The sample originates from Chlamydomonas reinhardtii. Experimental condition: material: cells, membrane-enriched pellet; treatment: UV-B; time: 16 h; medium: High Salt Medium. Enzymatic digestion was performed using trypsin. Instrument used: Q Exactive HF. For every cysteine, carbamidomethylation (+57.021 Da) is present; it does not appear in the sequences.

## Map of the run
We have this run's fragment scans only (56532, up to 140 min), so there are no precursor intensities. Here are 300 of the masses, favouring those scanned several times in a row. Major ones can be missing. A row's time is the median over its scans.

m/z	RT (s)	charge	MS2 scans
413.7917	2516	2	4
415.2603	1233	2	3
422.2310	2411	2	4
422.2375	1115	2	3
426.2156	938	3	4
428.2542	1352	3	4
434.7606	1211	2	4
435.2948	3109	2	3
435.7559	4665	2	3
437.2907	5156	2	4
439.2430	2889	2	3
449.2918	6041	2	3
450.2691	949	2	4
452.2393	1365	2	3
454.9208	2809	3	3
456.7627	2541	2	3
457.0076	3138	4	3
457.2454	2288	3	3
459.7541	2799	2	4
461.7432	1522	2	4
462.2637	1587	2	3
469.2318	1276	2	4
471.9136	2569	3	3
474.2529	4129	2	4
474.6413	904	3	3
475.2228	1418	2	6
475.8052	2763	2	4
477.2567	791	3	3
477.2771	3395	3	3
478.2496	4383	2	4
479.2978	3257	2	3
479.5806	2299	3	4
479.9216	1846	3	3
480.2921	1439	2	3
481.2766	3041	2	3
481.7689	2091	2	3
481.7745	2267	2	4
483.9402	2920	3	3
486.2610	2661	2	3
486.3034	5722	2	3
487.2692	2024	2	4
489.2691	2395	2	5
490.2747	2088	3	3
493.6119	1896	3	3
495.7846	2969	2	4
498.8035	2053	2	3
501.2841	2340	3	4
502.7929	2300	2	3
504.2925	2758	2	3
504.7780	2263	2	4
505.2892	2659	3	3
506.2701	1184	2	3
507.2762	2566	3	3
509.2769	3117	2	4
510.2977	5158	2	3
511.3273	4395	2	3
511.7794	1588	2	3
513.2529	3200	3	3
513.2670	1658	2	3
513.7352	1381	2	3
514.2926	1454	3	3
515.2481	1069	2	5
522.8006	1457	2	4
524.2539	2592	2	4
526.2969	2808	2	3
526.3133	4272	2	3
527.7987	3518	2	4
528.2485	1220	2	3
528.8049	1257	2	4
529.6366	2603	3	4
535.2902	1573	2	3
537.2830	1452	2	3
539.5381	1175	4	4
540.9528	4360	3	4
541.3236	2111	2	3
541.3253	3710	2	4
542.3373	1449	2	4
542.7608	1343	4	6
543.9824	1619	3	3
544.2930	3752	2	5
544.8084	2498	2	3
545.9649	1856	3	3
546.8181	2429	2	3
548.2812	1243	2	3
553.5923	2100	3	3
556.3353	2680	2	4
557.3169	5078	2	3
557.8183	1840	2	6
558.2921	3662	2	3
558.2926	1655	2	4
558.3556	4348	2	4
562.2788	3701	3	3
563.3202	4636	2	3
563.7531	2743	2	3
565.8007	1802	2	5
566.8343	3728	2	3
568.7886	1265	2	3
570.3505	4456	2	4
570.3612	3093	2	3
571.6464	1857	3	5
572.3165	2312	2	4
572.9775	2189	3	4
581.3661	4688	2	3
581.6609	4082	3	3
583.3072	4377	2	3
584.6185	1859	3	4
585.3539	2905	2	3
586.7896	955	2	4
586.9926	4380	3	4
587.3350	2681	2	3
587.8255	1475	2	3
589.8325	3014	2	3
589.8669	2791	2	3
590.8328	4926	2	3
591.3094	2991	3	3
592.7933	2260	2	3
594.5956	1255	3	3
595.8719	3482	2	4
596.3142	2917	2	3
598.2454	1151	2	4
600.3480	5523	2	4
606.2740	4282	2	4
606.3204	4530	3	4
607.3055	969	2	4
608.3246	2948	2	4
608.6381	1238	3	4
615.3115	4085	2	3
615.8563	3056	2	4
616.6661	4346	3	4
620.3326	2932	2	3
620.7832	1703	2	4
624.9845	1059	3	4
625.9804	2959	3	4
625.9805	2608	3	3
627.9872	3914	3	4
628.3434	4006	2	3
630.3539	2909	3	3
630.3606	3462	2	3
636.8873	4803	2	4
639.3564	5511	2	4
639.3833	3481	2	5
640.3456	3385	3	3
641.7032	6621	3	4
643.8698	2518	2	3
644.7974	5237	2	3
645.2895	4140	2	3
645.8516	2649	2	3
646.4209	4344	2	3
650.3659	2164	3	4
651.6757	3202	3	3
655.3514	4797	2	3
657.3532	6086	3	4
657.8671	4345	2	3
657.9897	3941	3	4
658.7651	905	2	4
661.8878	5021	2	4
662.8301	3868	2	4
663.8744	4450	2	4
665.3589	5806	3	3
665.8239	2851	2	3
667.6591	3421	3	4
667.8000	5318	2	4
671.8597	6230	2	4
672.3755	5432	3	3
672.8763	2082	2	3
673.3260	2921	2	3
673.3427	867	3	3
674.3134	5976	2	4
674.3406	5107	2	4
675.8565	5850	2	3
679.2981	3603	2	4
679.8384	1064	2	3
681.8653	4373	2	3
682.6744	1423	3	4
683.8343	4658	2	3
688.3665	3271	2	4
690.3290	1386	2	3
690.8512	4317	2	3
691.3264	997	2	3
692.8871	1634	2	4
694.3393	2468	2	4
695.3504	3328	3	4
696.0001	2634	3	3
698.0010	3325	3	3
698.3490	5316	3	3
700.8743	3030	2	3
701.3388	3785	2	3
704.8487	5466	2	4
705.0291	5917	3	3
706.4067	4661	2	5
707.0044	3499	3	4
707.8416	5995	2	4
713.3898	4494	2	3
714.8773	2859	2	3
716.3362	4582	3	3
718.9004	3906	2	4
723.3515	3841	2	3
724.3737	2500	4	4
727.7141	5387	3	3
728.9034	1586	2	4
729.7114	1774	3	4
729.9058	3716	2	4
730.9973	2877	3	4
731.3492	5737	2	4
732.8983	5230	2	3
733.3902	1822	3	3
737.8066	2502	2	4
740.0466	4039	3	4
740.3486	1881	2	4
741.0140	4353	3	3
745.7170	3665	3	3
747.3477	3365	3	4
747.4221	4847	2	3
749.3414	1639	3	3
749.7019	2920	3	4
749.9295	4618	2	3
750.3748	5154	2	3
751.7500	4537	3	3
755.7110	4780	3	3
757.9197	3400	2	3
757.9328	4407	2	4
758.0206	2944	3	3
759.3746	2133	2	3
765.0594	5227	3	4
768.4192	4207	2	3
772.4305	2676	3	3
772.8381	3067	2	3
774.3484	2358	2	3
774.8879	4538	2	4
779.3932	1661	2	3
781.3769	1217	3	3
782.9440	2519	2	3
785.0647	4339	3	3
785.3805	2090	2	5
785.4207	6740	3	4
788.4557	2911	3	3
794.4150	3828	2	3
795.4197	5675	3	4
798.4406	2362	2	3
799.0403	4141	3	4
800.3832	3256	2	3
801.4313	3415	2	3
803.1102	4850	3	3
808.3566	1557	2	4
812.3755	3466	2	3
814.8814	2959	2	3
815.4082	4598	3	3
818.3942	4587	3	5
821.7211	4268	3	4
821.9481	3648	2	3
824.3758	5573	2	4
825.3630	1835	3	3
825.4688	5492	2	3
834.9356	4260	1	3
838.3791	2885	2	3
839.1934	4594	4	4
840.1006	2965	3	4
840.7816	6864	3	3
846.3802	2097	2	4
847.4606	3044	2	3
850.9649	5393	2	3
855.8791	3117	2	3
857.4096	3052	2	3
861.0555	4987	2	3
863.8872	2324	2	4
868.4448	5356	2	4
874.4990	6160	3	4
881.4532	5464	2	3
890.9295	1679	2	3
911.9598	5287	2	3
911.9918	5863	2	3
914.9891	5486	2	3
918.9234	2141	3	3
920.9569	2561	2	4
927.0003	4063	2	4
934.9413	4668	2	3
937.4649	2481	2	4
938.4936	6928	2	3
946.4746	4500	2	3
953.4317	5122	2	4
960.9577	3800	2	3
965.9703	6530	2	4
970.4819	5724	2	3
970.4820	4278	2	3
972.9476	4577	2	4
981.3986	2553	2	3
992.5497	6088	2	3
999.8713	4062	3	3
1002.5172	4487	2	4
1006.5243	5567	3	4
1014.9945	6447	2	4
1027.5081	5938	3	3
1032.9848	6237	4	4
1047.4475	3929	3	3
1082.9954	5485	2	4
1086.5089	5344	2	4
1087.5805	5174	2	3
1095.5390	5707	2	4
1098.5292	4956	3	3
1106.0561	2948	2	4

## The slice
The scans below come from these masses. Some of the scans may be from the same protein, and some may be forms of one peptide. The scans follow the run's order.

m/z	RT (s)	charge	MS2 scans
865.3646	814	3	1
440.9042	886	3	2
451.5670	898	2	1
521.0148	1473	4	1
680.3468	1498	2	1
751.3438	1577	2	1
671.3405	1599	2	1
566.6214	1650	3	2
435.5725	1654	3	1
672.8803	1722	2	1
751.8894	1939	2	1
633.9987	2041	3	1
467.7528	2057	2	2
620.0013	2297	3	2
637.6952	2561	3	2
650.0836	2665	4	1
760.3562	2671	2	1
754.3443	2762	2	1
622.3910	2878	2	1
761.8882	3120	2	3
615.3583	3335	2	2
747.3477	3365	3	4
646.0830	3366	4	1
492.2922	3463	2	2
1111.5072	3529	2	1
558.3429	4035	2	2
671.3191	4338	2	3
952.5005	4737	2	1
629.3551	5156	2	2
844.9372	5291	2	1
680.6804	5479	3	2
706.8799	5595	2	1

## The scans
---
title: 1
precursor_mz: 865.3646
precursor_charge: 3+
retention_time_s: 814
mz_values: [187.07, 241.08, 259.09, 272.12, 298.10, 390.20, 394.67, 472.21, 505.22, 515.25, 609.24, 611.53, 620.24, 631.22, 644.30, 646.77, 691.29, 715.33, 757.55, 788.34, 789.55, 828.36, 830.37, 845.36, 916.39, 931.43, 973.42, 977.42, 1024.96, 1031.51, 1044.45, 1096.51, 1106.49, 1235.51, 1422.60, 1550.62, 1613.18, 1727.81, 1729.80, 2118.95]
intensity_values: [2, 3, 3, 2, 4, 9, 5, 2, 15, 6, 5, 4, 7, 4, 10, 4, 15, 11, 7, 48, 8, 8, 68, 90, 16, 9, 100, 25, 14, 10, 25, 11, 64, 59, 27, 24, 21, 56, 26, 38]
Possible sequences:
  TRQEEADFEEGEEAGAGPADDGGEK (99%)
What each peak is:
* 390.20 = y4
* 505.22 = y5
* 620.24 = y6
* 691.29 = y7
* 788.34 = y8
* 394.67 = y8(2+)
* 845.36 = y9
* 916.39 = y10
* 973.42 = y11
* 1044.45 = y12
* 515.25 = b4
* 644.30 = b5
* 715.33 = b6
* 830.37 = b7
* 977.42 = b8
* 1106.49 = b9
* 1235.51 = b10
* 646.77 = b11(2+)
* 1550.62 = b13
* 187.07 = internal AD
* 241.08 = internal EE-H2O
* 259.09 = internal EE

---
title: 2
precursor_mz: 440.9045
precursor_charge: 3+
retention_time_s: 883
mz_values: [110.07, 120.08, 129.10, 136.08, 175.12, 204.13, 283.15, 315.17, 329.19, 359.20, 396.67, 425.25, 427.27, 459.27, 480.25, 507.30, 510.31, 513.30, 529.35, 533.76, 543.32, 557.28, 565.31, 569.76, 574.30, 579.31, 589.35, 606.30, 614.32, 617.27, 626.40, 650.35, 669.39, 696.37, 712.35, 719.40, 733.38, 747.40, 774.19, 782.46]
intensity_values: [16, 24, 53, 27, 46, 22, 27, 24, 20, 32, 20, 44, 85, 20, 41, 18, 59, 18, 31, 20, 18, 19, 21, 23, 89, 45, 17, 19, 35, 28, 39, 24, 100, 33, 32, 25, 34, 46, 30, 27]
Possible sequences:
  KLNAM(ox)PAVFEGK (99%)
What each peak is:
* 204.13 = y2
* 480.25 = y4
* 579.31 = y5
* 650.35 = y6
* 747.40 = y7
* 427.27 = b4
* 574.30 = b5
* 129.10 = y1-H2O
* 315.17 = y3-H2O
* 510.31 = b5-CH4SO
* 557.28 = b5-NH3
* 120.08 = F immonium

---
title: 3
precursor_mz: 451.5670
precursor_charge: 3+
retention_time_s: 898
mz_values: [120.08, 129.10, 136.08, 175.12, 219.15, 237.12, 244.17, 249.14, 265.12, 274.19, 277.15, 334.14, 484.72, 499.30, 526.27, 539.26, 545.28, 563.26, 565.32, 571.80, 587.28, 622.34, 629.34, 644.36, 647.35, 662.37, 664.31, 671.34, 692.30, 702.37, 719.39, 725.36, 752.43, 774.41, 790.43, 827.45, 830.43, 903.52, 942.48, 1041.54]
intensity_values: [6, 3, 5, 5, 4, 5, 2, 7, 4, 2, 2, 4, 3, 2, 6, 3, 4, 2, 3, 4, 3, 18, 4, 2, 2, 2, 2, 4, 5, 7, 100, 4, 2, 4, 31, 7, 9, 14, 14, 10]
Possible sequences:
  (pyro)-QVTVDRPDVQGR (90%)
What each peak is:
* 175.12 = y1
* 671.34 = y6
* 827.45 = y7
* 942.48 = y8
* 1041.54 = y9
* 571.80 = y10(2+)
Likely co-fragmented peptide: VSTYLAPGGPHVR [z=3] - y2 274.19, y5 565.32, y6 622.34, y7 719.39, y8 790.43, y9 903.52

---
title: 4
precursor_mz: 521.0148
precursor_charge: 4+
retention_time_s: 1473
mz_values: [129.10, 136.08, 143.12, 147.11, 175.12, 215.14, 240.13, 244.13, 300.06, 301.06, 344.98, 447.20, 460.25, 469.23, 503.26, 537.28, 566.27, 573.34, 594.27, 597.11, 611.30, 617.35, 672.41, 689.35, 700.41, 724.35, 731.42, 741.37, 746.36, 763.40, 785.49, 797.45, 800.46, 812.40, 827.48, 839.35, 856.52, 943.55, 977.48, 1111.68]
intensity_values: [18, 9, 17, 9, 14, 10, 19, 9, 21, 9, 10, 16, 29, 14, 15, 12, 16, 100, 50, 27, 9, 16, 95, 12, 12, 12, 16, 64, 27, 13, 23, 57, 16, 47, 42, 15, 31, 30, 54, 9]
Possible sequences: unknown

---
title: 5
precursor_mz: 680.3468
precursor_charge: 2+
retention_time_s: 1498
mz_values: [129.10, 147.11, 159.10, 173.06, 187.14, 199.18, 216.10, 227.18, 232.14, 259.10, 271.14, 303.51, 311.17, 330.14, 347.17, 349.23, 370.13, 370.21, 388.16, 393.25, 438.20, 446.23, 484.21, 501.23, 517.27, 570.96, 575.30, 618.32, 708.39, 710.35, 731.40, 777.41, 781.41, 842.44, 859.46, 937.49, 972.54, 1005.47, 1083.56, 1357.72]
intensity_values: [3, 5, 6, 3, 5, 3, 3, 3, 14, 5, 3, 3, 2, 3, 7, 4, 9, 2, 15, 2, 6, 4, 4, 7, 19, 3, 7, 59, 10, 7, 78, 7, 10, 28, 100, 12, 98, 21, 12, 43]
Possible sequences:
  DGSQLQLTAVDGR (99%)
What each peak is:
* 232.14 = y2
* 347.17 = y3
* 446.23 = y4
* 517.27 = y5
* 618.32 = y6
* 731.40 = y7
* 859.46 = y8
* 972.54 = y9
* 173.06 = b2
* 501.23 = b5
* 330.14 = y3-NH3
* 842.44 = y8-NH3
* 370.13 = b4-H2O
* 216.10 = internal SQ
* 370.21 = internal QLQ

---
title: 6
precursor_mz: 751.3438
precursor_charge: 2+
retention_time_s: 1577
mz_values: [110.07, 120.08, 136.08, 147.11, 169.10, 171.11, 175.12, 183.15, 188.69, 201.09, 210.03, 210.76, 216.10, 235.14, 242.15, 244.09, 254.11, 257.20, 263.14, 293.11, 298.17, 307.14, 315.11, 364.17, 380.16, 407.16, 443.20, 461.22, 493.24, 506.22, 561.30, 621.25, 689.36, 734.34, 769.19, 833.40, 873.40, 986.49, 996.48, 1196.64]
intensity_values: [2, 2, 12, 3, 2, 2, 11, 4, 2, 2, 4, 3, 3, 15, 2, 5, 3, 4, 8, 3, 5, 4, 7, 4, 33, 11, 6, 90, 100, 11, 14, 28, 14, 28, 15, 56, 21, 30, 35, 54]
Possible sequences:
  YVNEYVLCPGCK (99%)
What each peak is:
* 147.11 = y1
* 307.14 = y2
* 364.17 = y3
* 461.22 = y4
* 621.25 = y5
* 734.34 = y6
* 833.40 = y7
* 996.48 = y8
* 263.14 = b2
* 506.22 = b4
* 235.14 = a2
* 216.10 = internal NE-CO
* 244.09 = internal NE
* 293.11 = internal EY
* 315.11 = internal CPG
* 407.16 = internal NEY
* 136.08 = Y immonium

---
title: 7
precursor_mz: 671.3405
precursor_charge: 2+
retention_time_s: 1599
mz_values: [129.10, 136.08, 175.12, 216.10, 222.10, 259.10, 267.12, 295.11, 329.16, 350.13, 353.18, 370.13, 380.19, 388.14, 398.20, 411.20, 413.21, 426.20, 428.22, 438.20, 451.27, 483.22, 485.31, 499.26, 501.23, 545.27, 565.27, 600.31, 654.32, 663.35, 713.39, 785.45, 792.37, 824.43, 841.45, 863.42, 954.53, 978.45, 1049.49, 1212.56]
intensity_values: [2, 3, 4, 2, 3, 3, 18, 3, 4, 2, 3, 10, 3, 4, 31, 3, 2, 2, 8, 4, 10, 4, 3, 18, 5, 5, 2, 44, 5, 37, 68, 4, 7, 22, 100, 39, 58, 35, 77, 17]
Against scan 5, the neutral mass is about 18.01 Da lighter. The peaks in common include that scan's b5. Shifted by that mass: scan 5's y3 to 329.16, y4 to 428.22, y5 to 499.26, y6 to 600.31, y7 to 713.39.
Possible sequences:
  DGSQLQLTAVD(-h2o)GR (85%)
What each peak is:
* 175.12 = y1
* 329.16 = y3
* 428.22 = y4
* 499.26 = y5
* 600.31 = y6
* 713.39 = y7
* 841.45 = y8
* 954.53 = y9
* 388.14 = b4
* 501.23 = b5
* 411.20 = y4-NH3
* 824.43 = y8-NH3
* 370.13 = b4-H2O
* 483.22 = b5-H2O
* 216.10 = internal SQ

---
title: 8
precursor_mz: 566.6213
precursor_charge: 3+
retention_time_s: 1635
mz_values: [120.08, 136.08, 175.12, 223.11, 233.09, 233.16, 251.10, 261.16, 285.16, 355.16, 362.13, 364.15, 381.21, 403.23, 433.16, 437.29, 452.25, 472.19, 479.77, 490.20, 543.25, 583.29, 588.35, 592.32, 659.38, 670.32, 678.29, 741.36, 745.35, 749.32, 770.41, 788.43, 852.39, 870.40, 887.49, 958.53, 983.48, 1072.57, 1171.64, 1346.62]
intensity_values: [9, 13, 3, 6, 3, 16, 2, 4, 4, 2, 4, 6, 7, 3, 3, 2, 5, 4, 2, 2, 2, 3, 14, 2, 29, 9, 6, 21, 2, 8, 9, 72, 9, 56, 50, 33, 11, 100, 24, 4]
Possible sequences:
  YSEFVNAVEAGKVER (99%)
What each peak is:
* 175.12 = y1
* 403.23 = y3
* 588.35 = y5
* 659.38 = y6
* 788.43 = y7
* 887.49 = y8
* 958.53 = y9
* 479.77 = y9(2+)
* 1072.57 = y10
* 1171.64 = y11
* 251.10 = b2
* 770.41 = y7-H2O
* 233.09 = b2-H2O
* 362.13 = b3-H2O
* 223.11 = a2
* 285.16 = internal VNA
* 364.15 = internal SEF
* 120.08 = F immonium
* 136.08 = Y immonium

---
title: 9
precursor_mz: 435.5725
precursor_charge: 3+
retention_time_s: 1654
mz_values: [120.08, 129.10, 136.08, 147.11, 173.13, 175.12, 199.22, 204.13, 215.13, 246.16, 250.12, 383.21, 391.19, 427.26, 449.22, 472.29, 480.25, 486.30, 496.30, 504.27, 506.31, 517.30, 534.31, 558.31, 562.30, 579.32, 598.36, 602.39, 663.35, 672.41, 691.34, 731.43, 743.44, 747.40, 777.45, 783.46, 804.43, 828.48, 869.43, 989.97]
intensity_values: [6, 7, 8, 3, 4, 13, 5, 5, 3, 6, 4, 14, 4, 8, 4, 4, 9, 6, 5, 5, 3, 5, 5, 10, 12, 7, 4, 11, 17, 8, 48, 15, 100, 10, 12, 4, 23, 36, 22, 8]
Relative to scan 2, the neutral mass is about 16.00 Da lighter. Shared peaks include scan 2's b4, y2, y4, y5 and y7. Shifted by that mass: scan 2's b5 to 558.31.
Possible sequences:
  KLNAMPAVFEGK (90%)
What each peak is:
* 147.11 = y1
* 204.13 = y2
* 480.25 = y4
* 579.32 = y5
* 747.40 = y7
* 427.26 = b4
* 558.31 = b5
* 129.10 = y1-H2O
* 120.08 = F immonium

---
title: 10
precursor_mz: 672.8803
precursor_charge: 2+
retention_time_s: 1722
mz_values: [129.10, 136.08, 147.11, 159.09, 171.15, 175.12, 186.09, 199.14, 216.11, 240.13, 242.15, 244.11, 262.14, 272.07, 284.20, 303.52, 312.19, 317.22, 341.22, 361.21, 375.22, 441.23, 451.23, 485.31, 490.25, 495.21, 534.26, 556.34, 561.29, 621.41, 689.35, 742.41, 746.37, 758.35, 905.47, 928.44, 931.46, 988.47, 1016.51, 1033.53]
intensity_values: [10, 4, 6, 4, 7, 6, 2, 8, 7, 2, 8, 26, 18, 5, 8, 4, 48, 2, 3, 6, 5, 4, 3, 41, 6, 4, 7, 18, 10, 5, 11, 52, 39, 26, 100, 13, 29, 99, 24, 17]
Possible sequences:
  VVLQYGEAPAGIK (99%)
What each peak is:
* 147.11 = y1
* 317.22 = y3
* 485.31 = y5
* 556.34 = y6
* 742.41 = y8
* 905.47 = y9
* 1033.53 = y10
* 199.14 = b2
* 129.10 = y1-H2O
* 1016.51 = y10-NH3
* 171.15 = a2
* 240.13 = internal APA
* 242.15 = internal AGI
* 341.22 = internal VLQ
* 136.08 = Y immonium

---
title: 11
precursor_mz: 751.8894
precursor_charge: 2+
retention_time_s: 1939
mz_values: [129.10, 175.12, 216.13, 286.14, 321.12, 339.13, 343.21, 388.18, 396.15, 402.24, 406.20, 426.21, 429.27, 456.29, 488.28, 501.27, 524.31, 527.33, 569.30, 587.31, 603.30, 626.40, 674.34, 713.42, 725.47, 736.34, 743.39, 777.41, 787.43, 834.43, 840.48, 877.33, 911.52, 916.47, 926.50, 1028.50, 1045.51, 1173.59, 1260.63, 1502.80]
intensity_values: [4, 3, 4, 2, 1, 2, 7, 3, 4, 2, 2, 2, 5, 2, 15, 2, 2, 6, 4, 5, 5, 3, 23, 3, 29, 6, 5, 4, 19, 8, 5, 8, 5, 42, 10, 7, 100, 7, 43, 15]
Possible sequences:
  EISKEEIADALER (99%)
What each peak is:
* 175.12 = y1
* 488.28 = y4
* 603.30 = y5
* 674.34 = y6
* 787.43 = y7
* 916.47 = y8
* 1045.51 = y9
* 1173.59 = y10
* 1260.63 = y11
* 587.31 = b5
* 1028.50 = y9-NH3
* 569.30 = b5-H2O
* 216.13 = internal SK

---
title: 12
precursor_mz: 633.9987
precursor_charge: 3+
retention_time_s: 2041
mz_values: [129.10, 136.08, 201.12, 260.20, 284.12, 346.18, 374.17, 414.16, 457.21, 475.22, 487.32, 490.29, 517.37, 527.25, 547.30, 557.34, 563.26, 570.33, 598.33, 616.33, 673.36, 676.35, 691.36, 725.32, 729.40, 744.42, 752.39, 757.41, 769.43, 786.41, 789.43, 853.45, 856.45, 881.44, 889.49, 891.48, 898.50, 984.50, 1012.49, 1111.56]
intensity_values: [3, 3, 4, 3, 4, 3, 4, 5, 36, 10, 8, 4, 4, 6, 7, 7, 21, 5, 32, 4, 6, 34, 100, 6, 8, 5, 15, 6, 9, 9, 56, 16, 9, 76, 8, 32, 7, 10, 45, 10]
Possible sequences:
  VRDVQPGEMVIITEEGK (90%)
What each peak is:
* 563.26 = y5
* 676.35 = y6
* 789.43 = y7
* 598.33 = b5
* 752.39 = b7
* 881.44 = b8
* 1012.49 = b9
* 1111.56 = b10
* 129.10 = y1-H2O
* 570.33 = a5
* 853.45 = a8
* 284.12 = internal PGE

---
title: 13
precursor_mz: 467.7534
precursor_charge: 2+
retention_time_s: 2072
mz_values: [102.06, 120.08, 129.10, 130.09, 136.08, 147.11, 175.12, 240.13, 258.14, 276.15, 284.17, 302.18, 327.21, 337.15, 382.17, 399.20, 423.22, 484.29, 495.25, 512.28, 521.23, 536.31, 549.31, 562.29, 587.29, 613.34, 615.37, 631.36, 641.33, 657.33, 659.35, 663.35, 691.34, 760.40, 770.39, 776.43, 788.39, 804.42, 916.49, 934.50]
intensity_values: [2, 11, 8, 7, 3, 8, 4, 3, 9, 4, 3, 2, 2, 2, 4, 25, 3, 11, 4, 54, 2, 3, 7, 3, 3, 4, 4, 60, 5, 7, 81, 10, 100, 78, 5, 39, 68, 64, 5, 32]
Possible sequences:
  (fo)-VRDLFEK (85%)
What each peak is:
* 147.11 = y1
* 276.15 = y2
* 423.22 = y3
* 284.17 = b2
* 399.20 = b3
* 512.28 = b4
* 659.35 = b5
* 788.39 = b6
* 129.10 = y1-H2O
* 130.09 = y1-NH3
* 258.14 = y2-H2O
* 382.17 = b3-NH3
* 495.25 = b4-NH3
* 641.33 = b5-H2O
* 770.39 = b6-H2O
* 484.29 = a4
* 631.36 = a5
* 760.40 = a6
* 934.50 = prec
* 102.06 = E immonium
* 120.08 = F immonium

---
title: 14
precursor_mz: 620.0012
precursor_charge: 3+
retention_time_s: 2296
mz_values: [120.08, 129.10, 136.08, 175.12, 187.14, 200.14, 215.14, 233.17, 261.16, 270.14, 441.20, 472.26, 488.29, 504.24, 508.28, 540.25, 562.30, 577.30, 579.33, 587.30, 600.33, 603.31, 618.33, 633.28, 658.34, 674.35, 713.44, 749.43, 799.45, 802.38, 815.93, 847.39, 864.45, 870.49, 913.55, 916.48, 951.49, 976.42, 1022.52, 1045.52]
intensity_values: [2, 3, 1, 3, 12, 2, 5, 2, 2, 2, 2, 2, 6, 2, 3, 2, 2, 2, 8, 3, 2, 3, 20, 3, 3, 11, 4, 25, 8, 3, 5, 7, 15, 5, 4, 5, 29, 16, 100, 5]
Relative to scan 11, the neutral mass is about 355.22 Da heavier. Recurring here: that scan's y1, y4, y5, y6, y8 and y9.
Possible sequences:
  NLKEISKEEIADALER (90%)
What each peak is:
* 175.12 = y1
* 488.29 = y4
* 603.31 = y5
* 674.35 = y6
* 916.48 = y8
* 1045.52 = y9
* 587.30 = y10(2+)
* 815.93 = y14(2+)
* 200.14 = a2
Likely co-fragmented peptide: TIASDGIAGLYR [z=2] - b2 215.14, y5 579.33, b7 658.34, y7 749.43, y9 951.49, y10 1022.52

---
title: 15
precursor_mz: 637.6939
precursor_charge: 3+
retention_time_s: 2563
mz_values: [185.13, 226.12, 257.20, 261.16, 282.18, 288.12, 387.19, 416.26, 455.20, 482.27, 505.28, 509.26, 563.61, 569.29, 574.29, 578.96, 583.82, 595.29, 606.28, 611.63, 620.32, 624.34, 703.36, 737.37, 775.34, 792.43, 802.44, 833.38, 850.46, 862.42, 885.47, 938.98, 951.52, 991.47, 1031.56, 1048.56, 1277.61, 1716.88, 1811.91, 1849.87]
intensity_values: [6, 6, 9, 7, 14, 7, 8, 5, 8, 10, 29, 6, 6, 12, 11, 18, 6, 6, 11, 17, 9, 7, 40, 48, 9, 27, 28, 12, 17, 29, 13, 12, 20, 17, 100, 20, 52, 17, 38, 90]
Possible sequences:
  TGEVVPLAIPAAPAAAPTHK (90%)
What each peak is:
* 482.27 = y4
* 624.34 = y6
* 792.43 = y8
* 1031.56 = y11
* 288.12 = b3
* 387.19 = b4

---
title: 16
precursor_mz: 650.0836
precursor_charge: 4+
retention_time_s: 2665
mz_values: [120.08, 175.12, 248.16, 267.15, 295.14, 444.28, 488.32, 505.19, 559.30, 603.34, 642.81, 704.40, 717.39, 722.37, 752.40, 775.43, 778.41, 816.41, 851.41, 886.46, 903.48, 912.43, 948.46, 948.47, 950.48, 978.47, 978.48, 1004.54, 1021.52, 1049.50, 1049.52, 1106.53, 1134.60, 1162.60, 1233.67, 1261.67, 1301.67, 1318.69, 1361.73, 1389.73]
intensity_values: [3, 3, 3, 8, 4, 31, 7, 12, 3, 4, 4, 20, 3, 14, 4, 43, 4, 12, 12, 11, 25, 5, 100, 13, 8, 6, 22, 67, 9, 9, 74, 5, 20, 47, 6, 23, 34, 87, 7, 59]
Possible sequences:
  LVAYHEAGHALVGALM(ox)PEYDPVTK (99%)
What each peak is:
* 248.16 = y2
* 444.28 = y4
* 722.37 = y6
* 851.41 = y7
* 948.47 = y8
* 978.48 = b9
* 1049.52 = b10
* 1162.60 = b11
* 1261.67 = b12
* 1318.69 = b13
* 1389.73 = b14
* 1021.52 = a10
* 1134.60 = a11
* 1233.67 = a12
* 1361.73 = a14
* 505.19 = internal PEYD
Likely co-fragmented peptide: FFTQATDIISR [z=2] - y1 175.12, b2 295.14, y4 488.32, y6 704.40, y7 775.43, y8 903.48, y9 1004.54

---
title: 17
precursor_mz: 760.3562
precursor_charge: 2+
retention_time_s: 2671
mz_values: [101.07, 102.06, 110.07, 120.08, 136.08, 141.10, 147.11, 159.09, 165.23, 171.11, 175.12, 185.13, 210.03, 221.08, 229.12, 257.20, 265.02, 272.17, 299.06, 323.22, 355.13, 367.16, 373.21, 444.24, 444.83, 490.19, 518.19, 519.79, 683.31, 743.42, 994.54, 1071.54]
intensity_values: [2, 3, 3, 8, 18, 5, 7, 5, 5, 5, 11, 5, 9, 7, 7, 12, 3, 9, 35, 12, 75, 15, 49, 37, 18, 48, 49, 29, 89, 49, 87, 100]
Possible sequences:
  (pyro)-QADGYQMSLVAPEK (90%)
What each peak is:
* 147.11 = y1
* 373.21 = y3
* 444.24 = y4
* 743.42 = y7
* 355.13 = b4
* 518.19 = b5
* 490.19 = a5
* 101.07 = Q immonium
* 102.06 = E immonium
* 136.08 = Y immonium

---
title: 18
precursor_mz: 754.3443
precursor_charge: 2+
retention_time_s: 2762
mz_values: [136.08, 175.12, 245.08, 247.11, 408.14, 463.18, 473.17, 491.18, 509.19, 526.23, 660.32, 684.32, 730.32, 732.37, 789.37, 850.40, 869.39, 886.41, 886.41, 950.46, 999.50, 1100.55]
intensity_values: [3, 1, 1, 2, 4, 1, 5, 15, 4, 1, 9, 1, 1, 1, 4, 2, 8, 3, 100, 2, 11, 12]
Possible sequences:
  (fo)-SEYTLPEGNQWR (85%)
What each peak is:
* 175.12 = y1
* 660.32 = y5
* 789.37 = y6
* 886.41 = y7
* 999.50 = y8
* 1100.55 = y9
* 245.08 = b2
* 408.14 = b3
* 509.19 = b4
* 869.39 = y7-NH3
* 491.18 = b4-H2O
* 526.23 = internal PEGNQ
* 136.08 = Y immonium

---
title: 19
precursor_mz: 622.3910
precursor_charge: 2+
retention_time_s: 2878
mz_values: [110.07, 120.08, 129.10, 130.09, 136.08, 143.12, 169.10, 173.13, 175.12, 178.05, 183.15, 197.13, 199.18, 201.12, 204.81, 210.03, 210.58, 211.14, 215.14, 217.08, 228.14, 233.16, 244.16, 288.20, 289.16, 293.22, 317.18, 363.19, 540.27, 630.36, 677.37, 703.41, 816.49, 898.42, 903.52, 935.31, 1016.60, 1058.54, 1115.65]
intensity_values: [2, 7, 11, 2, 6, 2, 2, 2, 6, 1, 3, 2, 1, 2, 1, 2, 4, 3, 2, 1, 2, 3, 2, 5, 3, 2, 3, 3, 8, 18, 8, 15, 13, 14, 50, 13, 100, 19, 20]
Possible sequences:
  KVLSLSQILSR (98%)
What each peak is:
* 175.12 = y1
* 703.41 = y6
* 816.49 = y7
* 903.52 = y8
* 1016.60 = y9
* 211.14 = b2-NH3
* 173.13 = internal LS-CO
* 201.12 = internal LS

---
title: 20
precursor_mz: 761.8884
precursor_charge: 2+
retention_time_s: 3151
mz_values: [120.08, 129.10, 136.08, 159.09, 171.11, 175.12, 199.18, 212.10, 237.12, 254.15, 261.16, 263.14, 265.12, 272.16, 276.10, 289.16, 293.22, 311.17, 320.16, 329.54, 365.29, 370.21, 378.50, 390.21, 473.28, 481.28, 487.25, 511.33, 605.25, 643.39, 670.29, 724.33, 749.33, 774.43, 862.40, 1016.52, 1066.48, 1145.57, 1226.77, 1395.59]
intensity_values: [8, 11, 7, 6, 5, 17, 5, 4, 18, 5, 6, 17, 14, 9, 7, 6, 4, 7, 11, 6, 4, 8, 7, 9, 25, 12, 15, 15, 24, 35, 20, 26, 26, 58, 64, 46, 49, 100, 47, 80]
Possible sequences:
  TYLENQMAVALGGR (99%)
What each peak is:
* 175.12 = y1
* 289.16 = y3
* 473.28 = y5
* 643.39 = y7
* 774.43 = y8
* 1016.52 = y10
* 1145.57 = y11
* 265.12 = b2
* 237.12 = a2
* 136.08 = Y immonium

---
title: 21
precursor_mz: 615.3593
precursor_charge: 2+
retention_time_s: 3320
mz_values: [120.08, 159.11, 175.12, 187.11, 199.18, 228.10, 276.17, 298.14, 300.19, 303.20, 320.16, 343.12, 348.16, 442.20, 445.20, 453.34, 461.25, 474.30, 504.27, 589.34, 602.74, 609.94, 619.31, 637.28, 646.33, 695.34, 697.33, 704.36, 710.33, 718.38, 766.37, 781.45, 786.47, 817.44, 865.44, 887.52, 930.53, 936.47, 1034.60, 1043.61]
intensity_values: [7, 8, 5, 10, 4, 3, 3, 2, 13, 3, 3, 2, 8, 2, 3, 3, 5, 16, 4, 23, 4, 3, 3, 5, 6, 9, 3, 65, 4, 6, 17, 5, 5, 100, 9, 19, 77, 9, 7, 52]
Possible sequences:
  SVLLIDDSIVR (99%)
What each peak is:
* 175.12 = y1
* 474.30 = y4
* 589.34 = y5
* 704.36 = y6
* 817.44 = y7
* 930.53 = y8
* 1043.61 = y9
* 187.11 = b2
* 300.19 = b3
* 159.11 = a2

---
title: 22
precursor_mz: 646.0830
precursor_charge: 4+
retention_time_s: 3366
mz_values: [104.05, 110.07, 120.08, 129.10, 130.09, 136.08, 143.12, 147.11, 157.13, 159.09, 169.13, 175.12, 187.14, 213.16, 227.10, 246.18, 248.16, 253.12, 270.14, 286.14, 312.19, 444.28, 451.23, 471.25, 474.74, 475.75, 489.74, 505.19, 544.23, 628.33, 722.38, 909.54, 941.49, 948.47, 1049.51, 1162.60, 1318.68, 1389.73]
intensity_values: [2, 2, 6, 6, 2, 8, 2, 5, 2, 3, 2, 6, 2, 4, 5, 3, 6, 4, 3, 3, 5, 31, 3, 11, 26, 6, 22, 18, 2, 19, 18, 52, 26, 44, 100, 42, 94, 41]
Against scan 16, the neutral mass is about 16.00 Da lighter. Shared peaks include that scan's b10, b11, b13, b14, y2, y4, y6 and y8.
Possible sequences:
  LVAYHEAGHALVGALMPEYDPVTK (90%)
What each peak is:
* 147.11 = y1
* 248.16 = y2
* 444.28 = y4
* 722.38 = y6
* 948.47 = y8
* 474.74 = y8(2+)
* 213.16 = b2
* 489.74 = b9(2+)
* 1049.51 = b10
* 1162.60 = b11
* 1318.68 = b13
* 1389.73 = b14
* 129.10 = y1-H2O
* 130.09 = y1-NH3
* 227.10 = internal PE
* 505.19 = internal PEYD
* 104.05 = M immonium
* 110.07 = H immonium
* 136.08 = Y immonium

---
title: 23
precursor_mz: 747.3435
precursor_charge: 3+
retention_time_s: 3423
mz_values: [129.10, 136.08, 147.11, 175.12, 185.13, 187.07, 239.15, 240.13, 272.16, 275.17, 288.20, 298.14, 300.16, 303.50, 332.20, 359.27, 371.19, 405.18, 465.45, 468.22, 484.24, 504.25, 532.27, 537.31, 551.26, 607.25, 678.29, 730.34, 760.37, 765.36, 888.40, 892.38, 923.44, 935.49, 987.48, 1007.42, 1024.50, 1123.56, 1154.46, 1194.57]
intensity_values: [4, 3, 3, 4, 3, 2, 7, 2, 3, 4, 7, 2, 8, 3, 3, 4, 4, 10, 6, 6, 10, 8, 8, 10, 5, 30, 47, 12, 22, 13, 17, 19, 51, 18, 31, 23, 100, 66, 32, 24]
Possible sequences:
  FQEVPETGVVFDDVAGCDGAK (99%)
What each peak is:
* 147.11 = y1
* 275.17 = y3
* 607.25 = y6
* 678.29 = y7
* 892.38 = y9
* 1007.42 = y10
* 1154.46 = y11
* 405.18 = b3
* 504.25 = b4
* 730.34 = b6
* 888.40 = b8
* 987.48 = b9
* 129.10 = y1-H2O
* 484.24 = internal PETGV

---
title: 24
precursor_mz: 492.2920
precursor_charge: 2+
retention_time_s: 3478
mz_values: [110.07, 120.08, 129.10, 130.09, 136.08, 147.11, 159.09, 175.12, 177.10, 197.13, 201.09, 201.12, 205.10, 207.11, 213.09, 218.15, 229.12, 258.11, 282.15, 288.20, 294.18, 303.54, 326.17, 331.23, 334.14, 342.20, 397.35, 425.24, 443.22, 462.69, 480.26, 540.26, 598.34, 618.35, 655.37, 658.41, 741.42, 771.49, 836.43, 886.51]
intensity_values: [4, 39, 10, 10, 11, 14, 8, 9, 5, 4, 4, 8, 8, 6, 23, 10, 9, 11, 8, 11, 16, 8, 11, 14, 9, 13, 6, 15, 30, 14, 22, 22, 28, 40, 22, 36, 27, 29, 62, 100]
Possible sequences:
  PDLVDILAK (99%)
What each peak is:
* 147.11 = y1
* 218.15 = y2
* 331.23 = y3
* 658.41 = y6
* 771.49 = y7
* 213.09 = b2
* 326.17 = b3
* 425.24 = b4
* 540.26 = b5
* 129.10 = y1-H2O
* 130.09 = y1-NH3
* 201.12 = y2-NH3

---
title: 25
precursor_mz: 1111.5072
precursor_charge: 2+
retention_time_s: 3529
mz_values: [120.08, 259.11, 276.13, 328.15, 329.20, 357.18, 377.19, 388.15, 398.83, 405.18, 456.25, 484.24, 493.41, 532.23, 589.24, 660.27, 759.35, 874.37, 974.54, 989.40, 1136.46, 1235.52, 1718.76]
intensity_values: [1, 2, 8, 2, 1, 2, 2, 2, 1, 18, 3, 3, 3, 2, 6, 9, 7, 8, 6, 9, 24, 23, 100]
Relative to scan 23, the neutral mass is about 18.01 Da lighter. The peaks in common include that scan's b3. Moved by the same mass: that scan's y6 to 589.24, y7 to 660.27, y9 to 874.37, y10 to 989.40, y11 to 1136.46.
Possible sequences:
  FQEVPETGVVFDDVAGCD(-h2o)GAK (85%)
What each peak is:
* 589.24 = y6
* 660.27 = y7
* 759.35 = y8
* 874.37 = y9
* 989.40 = y10
* 1136.46 = y11
* 1235.52 = y12
* 1718.76 = y17
* 276.13 = b2
* 405.18 = b3
* 259.11 = b2-NH3
* 388.15 = b3-NH3
* 377.19 = a3
* 328.15 = internal PET
* 357.18 = internal QEV
* 484.24 = internal PETGV
* 120.08 = F immonium

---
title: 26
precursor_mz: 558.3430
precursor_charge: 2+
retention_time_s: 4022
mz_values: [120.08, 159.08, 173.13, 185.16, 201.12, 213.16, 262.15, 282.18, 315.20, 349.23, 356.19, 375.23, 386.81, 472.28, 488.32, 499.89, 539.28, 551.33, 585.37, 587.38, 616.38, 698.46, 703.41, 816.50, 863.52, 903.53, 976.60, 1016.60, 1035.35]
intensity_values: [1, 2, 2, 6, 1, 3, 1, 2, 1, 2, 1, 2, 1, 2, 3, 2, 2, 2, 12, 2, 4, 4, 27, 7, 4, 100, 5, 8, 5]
Against scan 19, this peptide measures about 128.10 Da lighter. The peaks in common include that scan's y6, y7, y8 and y9.
Possible sequences:
  VLSLSQILSR (99%)
What each peak is:
* 262.15 = y2
* 375.23 = y3
* 488.32 = y4
* 616.38 = y5
* 703.41 = y6
* 816.50 = y7
* 903.53 = y8
* 1016.60 = y9
* 213.16 = b2
* 282.18 = b3-H2O
* 185.16 = a2
* 173.13 = internal LS-CO
* 201.12 = internal LS

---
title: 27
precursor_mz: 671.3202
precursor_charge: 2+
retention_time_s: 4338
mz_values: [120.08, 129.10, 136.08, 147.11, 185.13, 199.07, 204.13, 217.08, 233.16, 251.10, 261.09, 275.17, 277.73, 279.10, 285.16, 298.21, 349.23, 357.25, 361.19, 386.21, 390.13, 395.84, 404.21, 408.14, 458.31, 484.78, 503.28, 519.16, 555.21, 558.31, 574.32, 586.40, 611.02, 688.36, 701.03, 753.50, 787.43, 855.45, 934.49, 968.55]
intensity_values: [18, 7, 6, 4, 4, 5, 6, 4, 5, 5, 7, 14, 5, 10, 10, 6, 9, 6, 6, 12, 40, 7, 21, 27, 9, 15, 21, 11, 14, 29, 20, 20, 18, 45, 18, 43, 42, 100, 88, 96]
Possible sequences:
  (fo)-YSEFVNAVEAGK (90%)
What each peak is:
* 147.11 = y1
* 204.13 = y2
* 275.17 = y3
* 404.21 = y4
* 503.28 = y5
* 574.32 = y6
* 688.36 = y7
* 787.43 = y8
* 934.49 = y9
* 279.10 = b2
* 408.14 = b3
* 555.21 = b4
* 129.10 = y1-H2O
* 386.21 = y4-H2O
* 261.09 = b2-H2O
* 390.13 = b3-H2O
* 251.10 = a2
* 199.07 = internal SE-H2O
* 217.08 = internal SE
* 285.16 = internal VNA
* 361.19 = internal FVN
* 120.08 = F immonium
* 136.08 = Y immonium

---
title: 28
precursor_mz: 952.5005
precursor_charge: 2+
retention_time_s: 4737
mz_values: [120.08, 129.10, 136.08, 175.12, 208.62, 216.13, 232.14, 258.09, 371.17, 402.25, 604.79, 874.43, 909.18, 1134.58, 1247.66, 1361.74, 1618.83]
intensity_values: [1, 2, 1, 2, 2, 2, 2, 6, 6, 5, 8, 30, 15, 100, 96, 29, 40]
Possible sequences:
  SKAPCIIFIDEIDAVGR (90%)
What each peak is:
* 175.12 = y1
* 232.14 = y2
* 402.25 = y4
* 874.43 = y8
* 1134.58 = y10
* 1247.66 = y11
* 216.13 = b2
* 258.09 = internal PC
* 371.17 = internal PCI
* 120.08 = F immonium

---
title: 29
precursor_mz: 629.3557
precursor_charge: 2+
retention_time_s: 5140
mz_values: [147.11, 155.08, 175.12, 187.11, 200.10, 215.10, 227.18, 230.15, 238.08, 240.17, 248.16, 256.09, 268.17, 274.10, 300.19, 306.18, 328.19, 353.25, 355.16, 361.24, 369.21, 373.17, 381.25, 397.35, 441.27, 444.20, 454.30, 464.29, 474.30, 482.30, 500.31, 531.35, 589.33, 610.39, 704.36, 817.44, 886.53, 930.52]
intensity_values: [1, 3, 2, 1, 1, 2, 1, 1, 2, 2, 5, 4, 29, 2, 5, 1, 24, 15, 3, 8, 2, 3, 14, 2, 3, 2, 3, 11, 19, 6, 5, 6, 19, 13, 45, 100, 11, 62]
Relative to scan 21, the neutral mass is about 27.99 Da heavier. Shared peaks include that scan's y1, y4, y5, y6, y7 and y8. Moved by the same mass: that scan's b2 to 215.10, b3 to 328.19.
Possible sequences:
  (fo)-SVLLIDDSIVR (90%)
What each peak is:
* 175.12 = y1
* 474.30 = y4
* 589.33 = y5
* 704.36 = y6
* 817.44 = y7
* 930.52 = y8
* 215.10 = b2
* 328.19 = b3
* 441.27 = b4
* 187.11 = a2
* 300.19 = a3
* 227.18 = internal LL

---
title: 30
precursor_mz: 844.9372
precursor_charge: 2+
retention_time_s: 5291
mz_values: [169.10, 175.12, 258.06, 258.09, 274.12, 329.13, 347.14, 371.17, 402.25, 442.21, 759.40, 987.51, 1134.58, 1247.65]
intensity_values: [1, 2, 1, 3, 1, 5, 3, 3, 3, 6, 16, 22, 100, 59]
Relative to scan 28, this peptide measures about 215.13 Da lighter. Recurring here: that scan's y1, y4, y10 and y11.
Possible sequences:
  APCIIFIDEIDAVGR (99%)
What each peak is:
* 175.12 = y1
* 402.25 = y4
* 759.40 = y7
* 987.51 = y9
* 1134.58 = y10
* 1247.65 = y11
* 169.10 = b2
* 329.13 = b3
* 442.21 = b4
* 258.09 = internal PC
* 371.17 = internal PCI

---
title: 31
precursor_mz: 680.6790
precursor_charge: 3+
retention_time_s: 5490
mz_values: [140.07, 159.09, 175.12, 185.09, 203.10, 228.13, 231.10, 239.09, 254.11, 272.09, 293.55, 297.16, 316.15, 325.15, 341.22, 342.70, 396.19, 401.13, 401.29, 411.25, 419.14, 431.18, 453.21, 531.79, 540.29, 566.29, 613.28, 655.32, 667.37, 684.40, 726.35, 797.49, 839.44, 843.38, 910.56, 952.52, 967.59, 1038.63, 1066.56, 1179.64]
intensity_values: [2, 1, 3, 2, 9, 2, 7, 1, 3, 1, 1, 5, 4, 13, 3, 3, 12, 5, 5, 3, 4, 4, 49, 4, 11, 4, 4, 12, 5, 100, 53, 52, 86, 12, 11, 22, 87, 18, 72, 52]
Possible sequences:
  TESDSEVLLNILADEVHR (99%)
What each peak is:
* 175.12 = y1
* 411.25 = y3
* 540.29 = y4
* 655.32 = y5
* 726.35 = y6
* 839.44 = y7
* 952.52 = y8
* 1066.56 = y9
* 1179.64 = y10
* 231.10 = b2
* 843.38 = b8-H2O
* 203.10 = a2
* 228.13 = internal LN
* 316.15 = internal SEV
* 341.22 = internal LLN
* 419.14 = internal ESDS
* 431.18 = internal DSEV

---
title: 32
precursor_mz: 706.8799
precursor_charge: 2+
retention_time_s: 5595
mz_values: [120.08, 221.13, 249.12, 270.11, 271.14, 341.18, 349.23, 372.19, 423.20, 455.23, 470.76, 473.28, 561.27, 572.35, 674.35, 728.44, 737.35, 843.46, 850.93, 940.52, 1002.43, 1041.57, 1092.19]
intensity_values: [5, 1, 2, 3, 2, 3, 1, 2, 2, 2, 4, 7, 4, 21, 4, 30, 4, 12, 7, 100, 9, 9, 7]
Possible sequences:
  (pyro)-QLFTPDGVVGALGR (90%)
What each peak is:
* 473.28 = y5
* 572.35 = y6
* 728.44 = y8
* 843.46 = y9
* 940.52 = y10
* 470.76 = y10(2+)
* 1041.57 = y11
* 372.19 = b3
* 455.23 = b4-H2O
* 221.13 = internal FT-CO
* 249.12 = internal FT
* 270.11 = internal PDG
* 120.08 = F immonium

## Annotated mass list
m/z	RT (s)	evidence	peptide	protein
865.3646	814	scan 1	TRQEEADFEEGEEAGAGPADDGGEK	Eukaryotic translation initiation factor 2 subunit beta (A0A2K3D4U8)
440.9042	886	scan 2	KLNAM(ox)PAVFEGK	amidophosphoribosyltransferase (A0A2K3DSL4)
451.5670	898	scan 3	(pyro)-QVTVDRPDVQGR	AAA+ ATPase domain-containing protein (A8IL08)
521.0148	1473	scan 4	unknown	-
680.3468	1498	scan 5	DGSQLQLTAVDGR	AAA+ ATPase domain-containing protein (A8IL08)
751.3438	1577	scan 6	YVNEYVLCPGCK	Eukaryotic translation initiation factor 2 subunit beta (A0A2K3D4U8)
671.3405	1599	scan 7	DGSQLQLTAVD(-h2o)GR	AAA+ ATPase domain-containing protein (A8IL08)
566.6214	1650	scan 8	YSEFVNAVEAGKVER	AAA+ ATPase domain-containing protein (A8IL08)
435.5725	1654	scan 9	KLNAMPAVFEGK	amidophosphoribosyltransferase (A0A2K3DSL4)
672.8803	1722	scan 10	VVLQYGEAPAGIK	Dynamin-related GTPase (A0A2K3E0G2)
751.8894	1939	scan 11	EISKEEIADALER	AAA+ ATPase domain-containing protein (A8IL08)
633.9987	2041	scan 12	VRDVQPGEMVIITEEGK	amidophosphoribosyltransferase (A0A2K3DSL4)
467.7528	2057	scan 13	(fo)-VRDLFEK	AAA+ ATPase domain-containing protein (A8IL08)
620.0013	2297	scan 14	NLKEISKEEIADALER	AAA+ ATPase domain-containing protein (A8IL08)
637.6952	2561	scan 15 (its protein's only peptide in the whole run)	TGEVVPLAIPAAPAAAPTHK	tRNA (guanine-N(7)-)-methyltransferase non-catalytic subunit (A0A2K3DHL4) (rests on one peptide)
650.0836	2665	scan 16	LVAYHEAGHALVGALM(ox)PEYDPVTK	AAA+ ATPase domain-containing protein (A8IL08)
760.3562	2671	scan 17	(pyro)-QADGYQMSLVAPEK	Dynamin-related GTPase (A0A2K3E0G2)
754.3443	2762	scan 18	(fo)-SEYTLPEGNQWR	AAA+ ATPase domain-containing protein (A8IL08)
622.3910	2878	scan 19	KVLSLSQILSR	rps18
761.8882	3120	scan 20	TYLENQMAVALGGR	AAA+ ATPase domain-containing protein (A8IL08)
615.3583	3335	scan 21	SVLLIDDSIVR	amidophosphoribosyltransferase (A0A2K3DSL4)
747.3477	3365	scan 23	FQEVPETGVVFDDVAGCDGAK	AAA+ ATPase domain-containing protein (A8IL08)
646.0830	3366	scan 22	LVAYHEAGHALVGALMPEYDPVTK	AAA+ ATPase domain-containing protein (A8IL08)
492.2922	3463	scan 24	PDLVDILAK	AAA+ ATPase domain-containing protein (A8IL08)
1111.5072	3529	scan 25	FQEVPETGVVFDDVAGCD(-h2o)GAK	AAA+ ATPase domain-containing protein (A8IL08)
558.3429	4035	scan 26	VLSLSQILSR	rps18
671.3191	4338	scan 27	(fo)-YSEFVNAVEAGK	AAA+ ATPase domain-containing protein (A8IL08)
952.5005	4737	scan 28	SKAPCIIFIDEIDAVGR	AAA+ ATPase domain-containing protein (A8IL08)
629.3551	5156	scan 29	(fo)-SVLLIDDSIVR	amidophosphoribosyltransferase (A0A2K3DSL4)
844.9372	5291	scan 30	APCIIFIDEIDAVGR	AAA+ ATPase domain-containing protein (A8IL08)
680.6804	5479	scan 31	TESDSEVLLNILADEVHR	amidophosphoribosyltransferase (A0A2K3DSL4)
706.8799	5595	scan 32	(pyro)-QLFTPDGVVGALGR	Plastid lipid-associated protein/fibrillin conserved domain-containing protein (A0A2K3CVH1)

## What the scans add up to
- Scans 1 and 6: 2 peptides of Eukaryotic translation initiation factor 2 subunit beta (CHLRE_12g531550v5, A0A2K3D4U8). These scans cover residues 81-105 and 218-229 of its 276 residues.
- Scans 2, 9, 12, 21, 29 and 31: 4 peptides of amidophosphoribosyltransferase (CHLRE_05g234638v5, A0A2K3DSL4). These scans cover residues 208-225, 314-330 and 439-461 of its 598 residues.
- Scans 3, 5, 7, 8, 11, 13, 14, 16, 18, 20, 22, 23, 24, 25, 27, 28 and 30: 14 peptides of AAA+ ATPase domain-containing protein (CHLRE_12g485800v5, A8IL08). These scans cover residues 121-147, 153-165, 175-183, 249-269, 341-347, 350-366, 424-435, 484-499, 518-541 and 571-584 of its 727 residues.
- Scans 10 and 17: 2 peptides of Dynamin-related GTPase (CHLRE_02g079550v5, A0A2K3E0G2). These scans cover residues 33-45 and 105-118 of its 868 residues.
- Scans 19 and 26: 2 peptides of Small ribosomal subunit protein bS18c (rps18, O20032). These scans cover residues 24-34 of its 137 residues.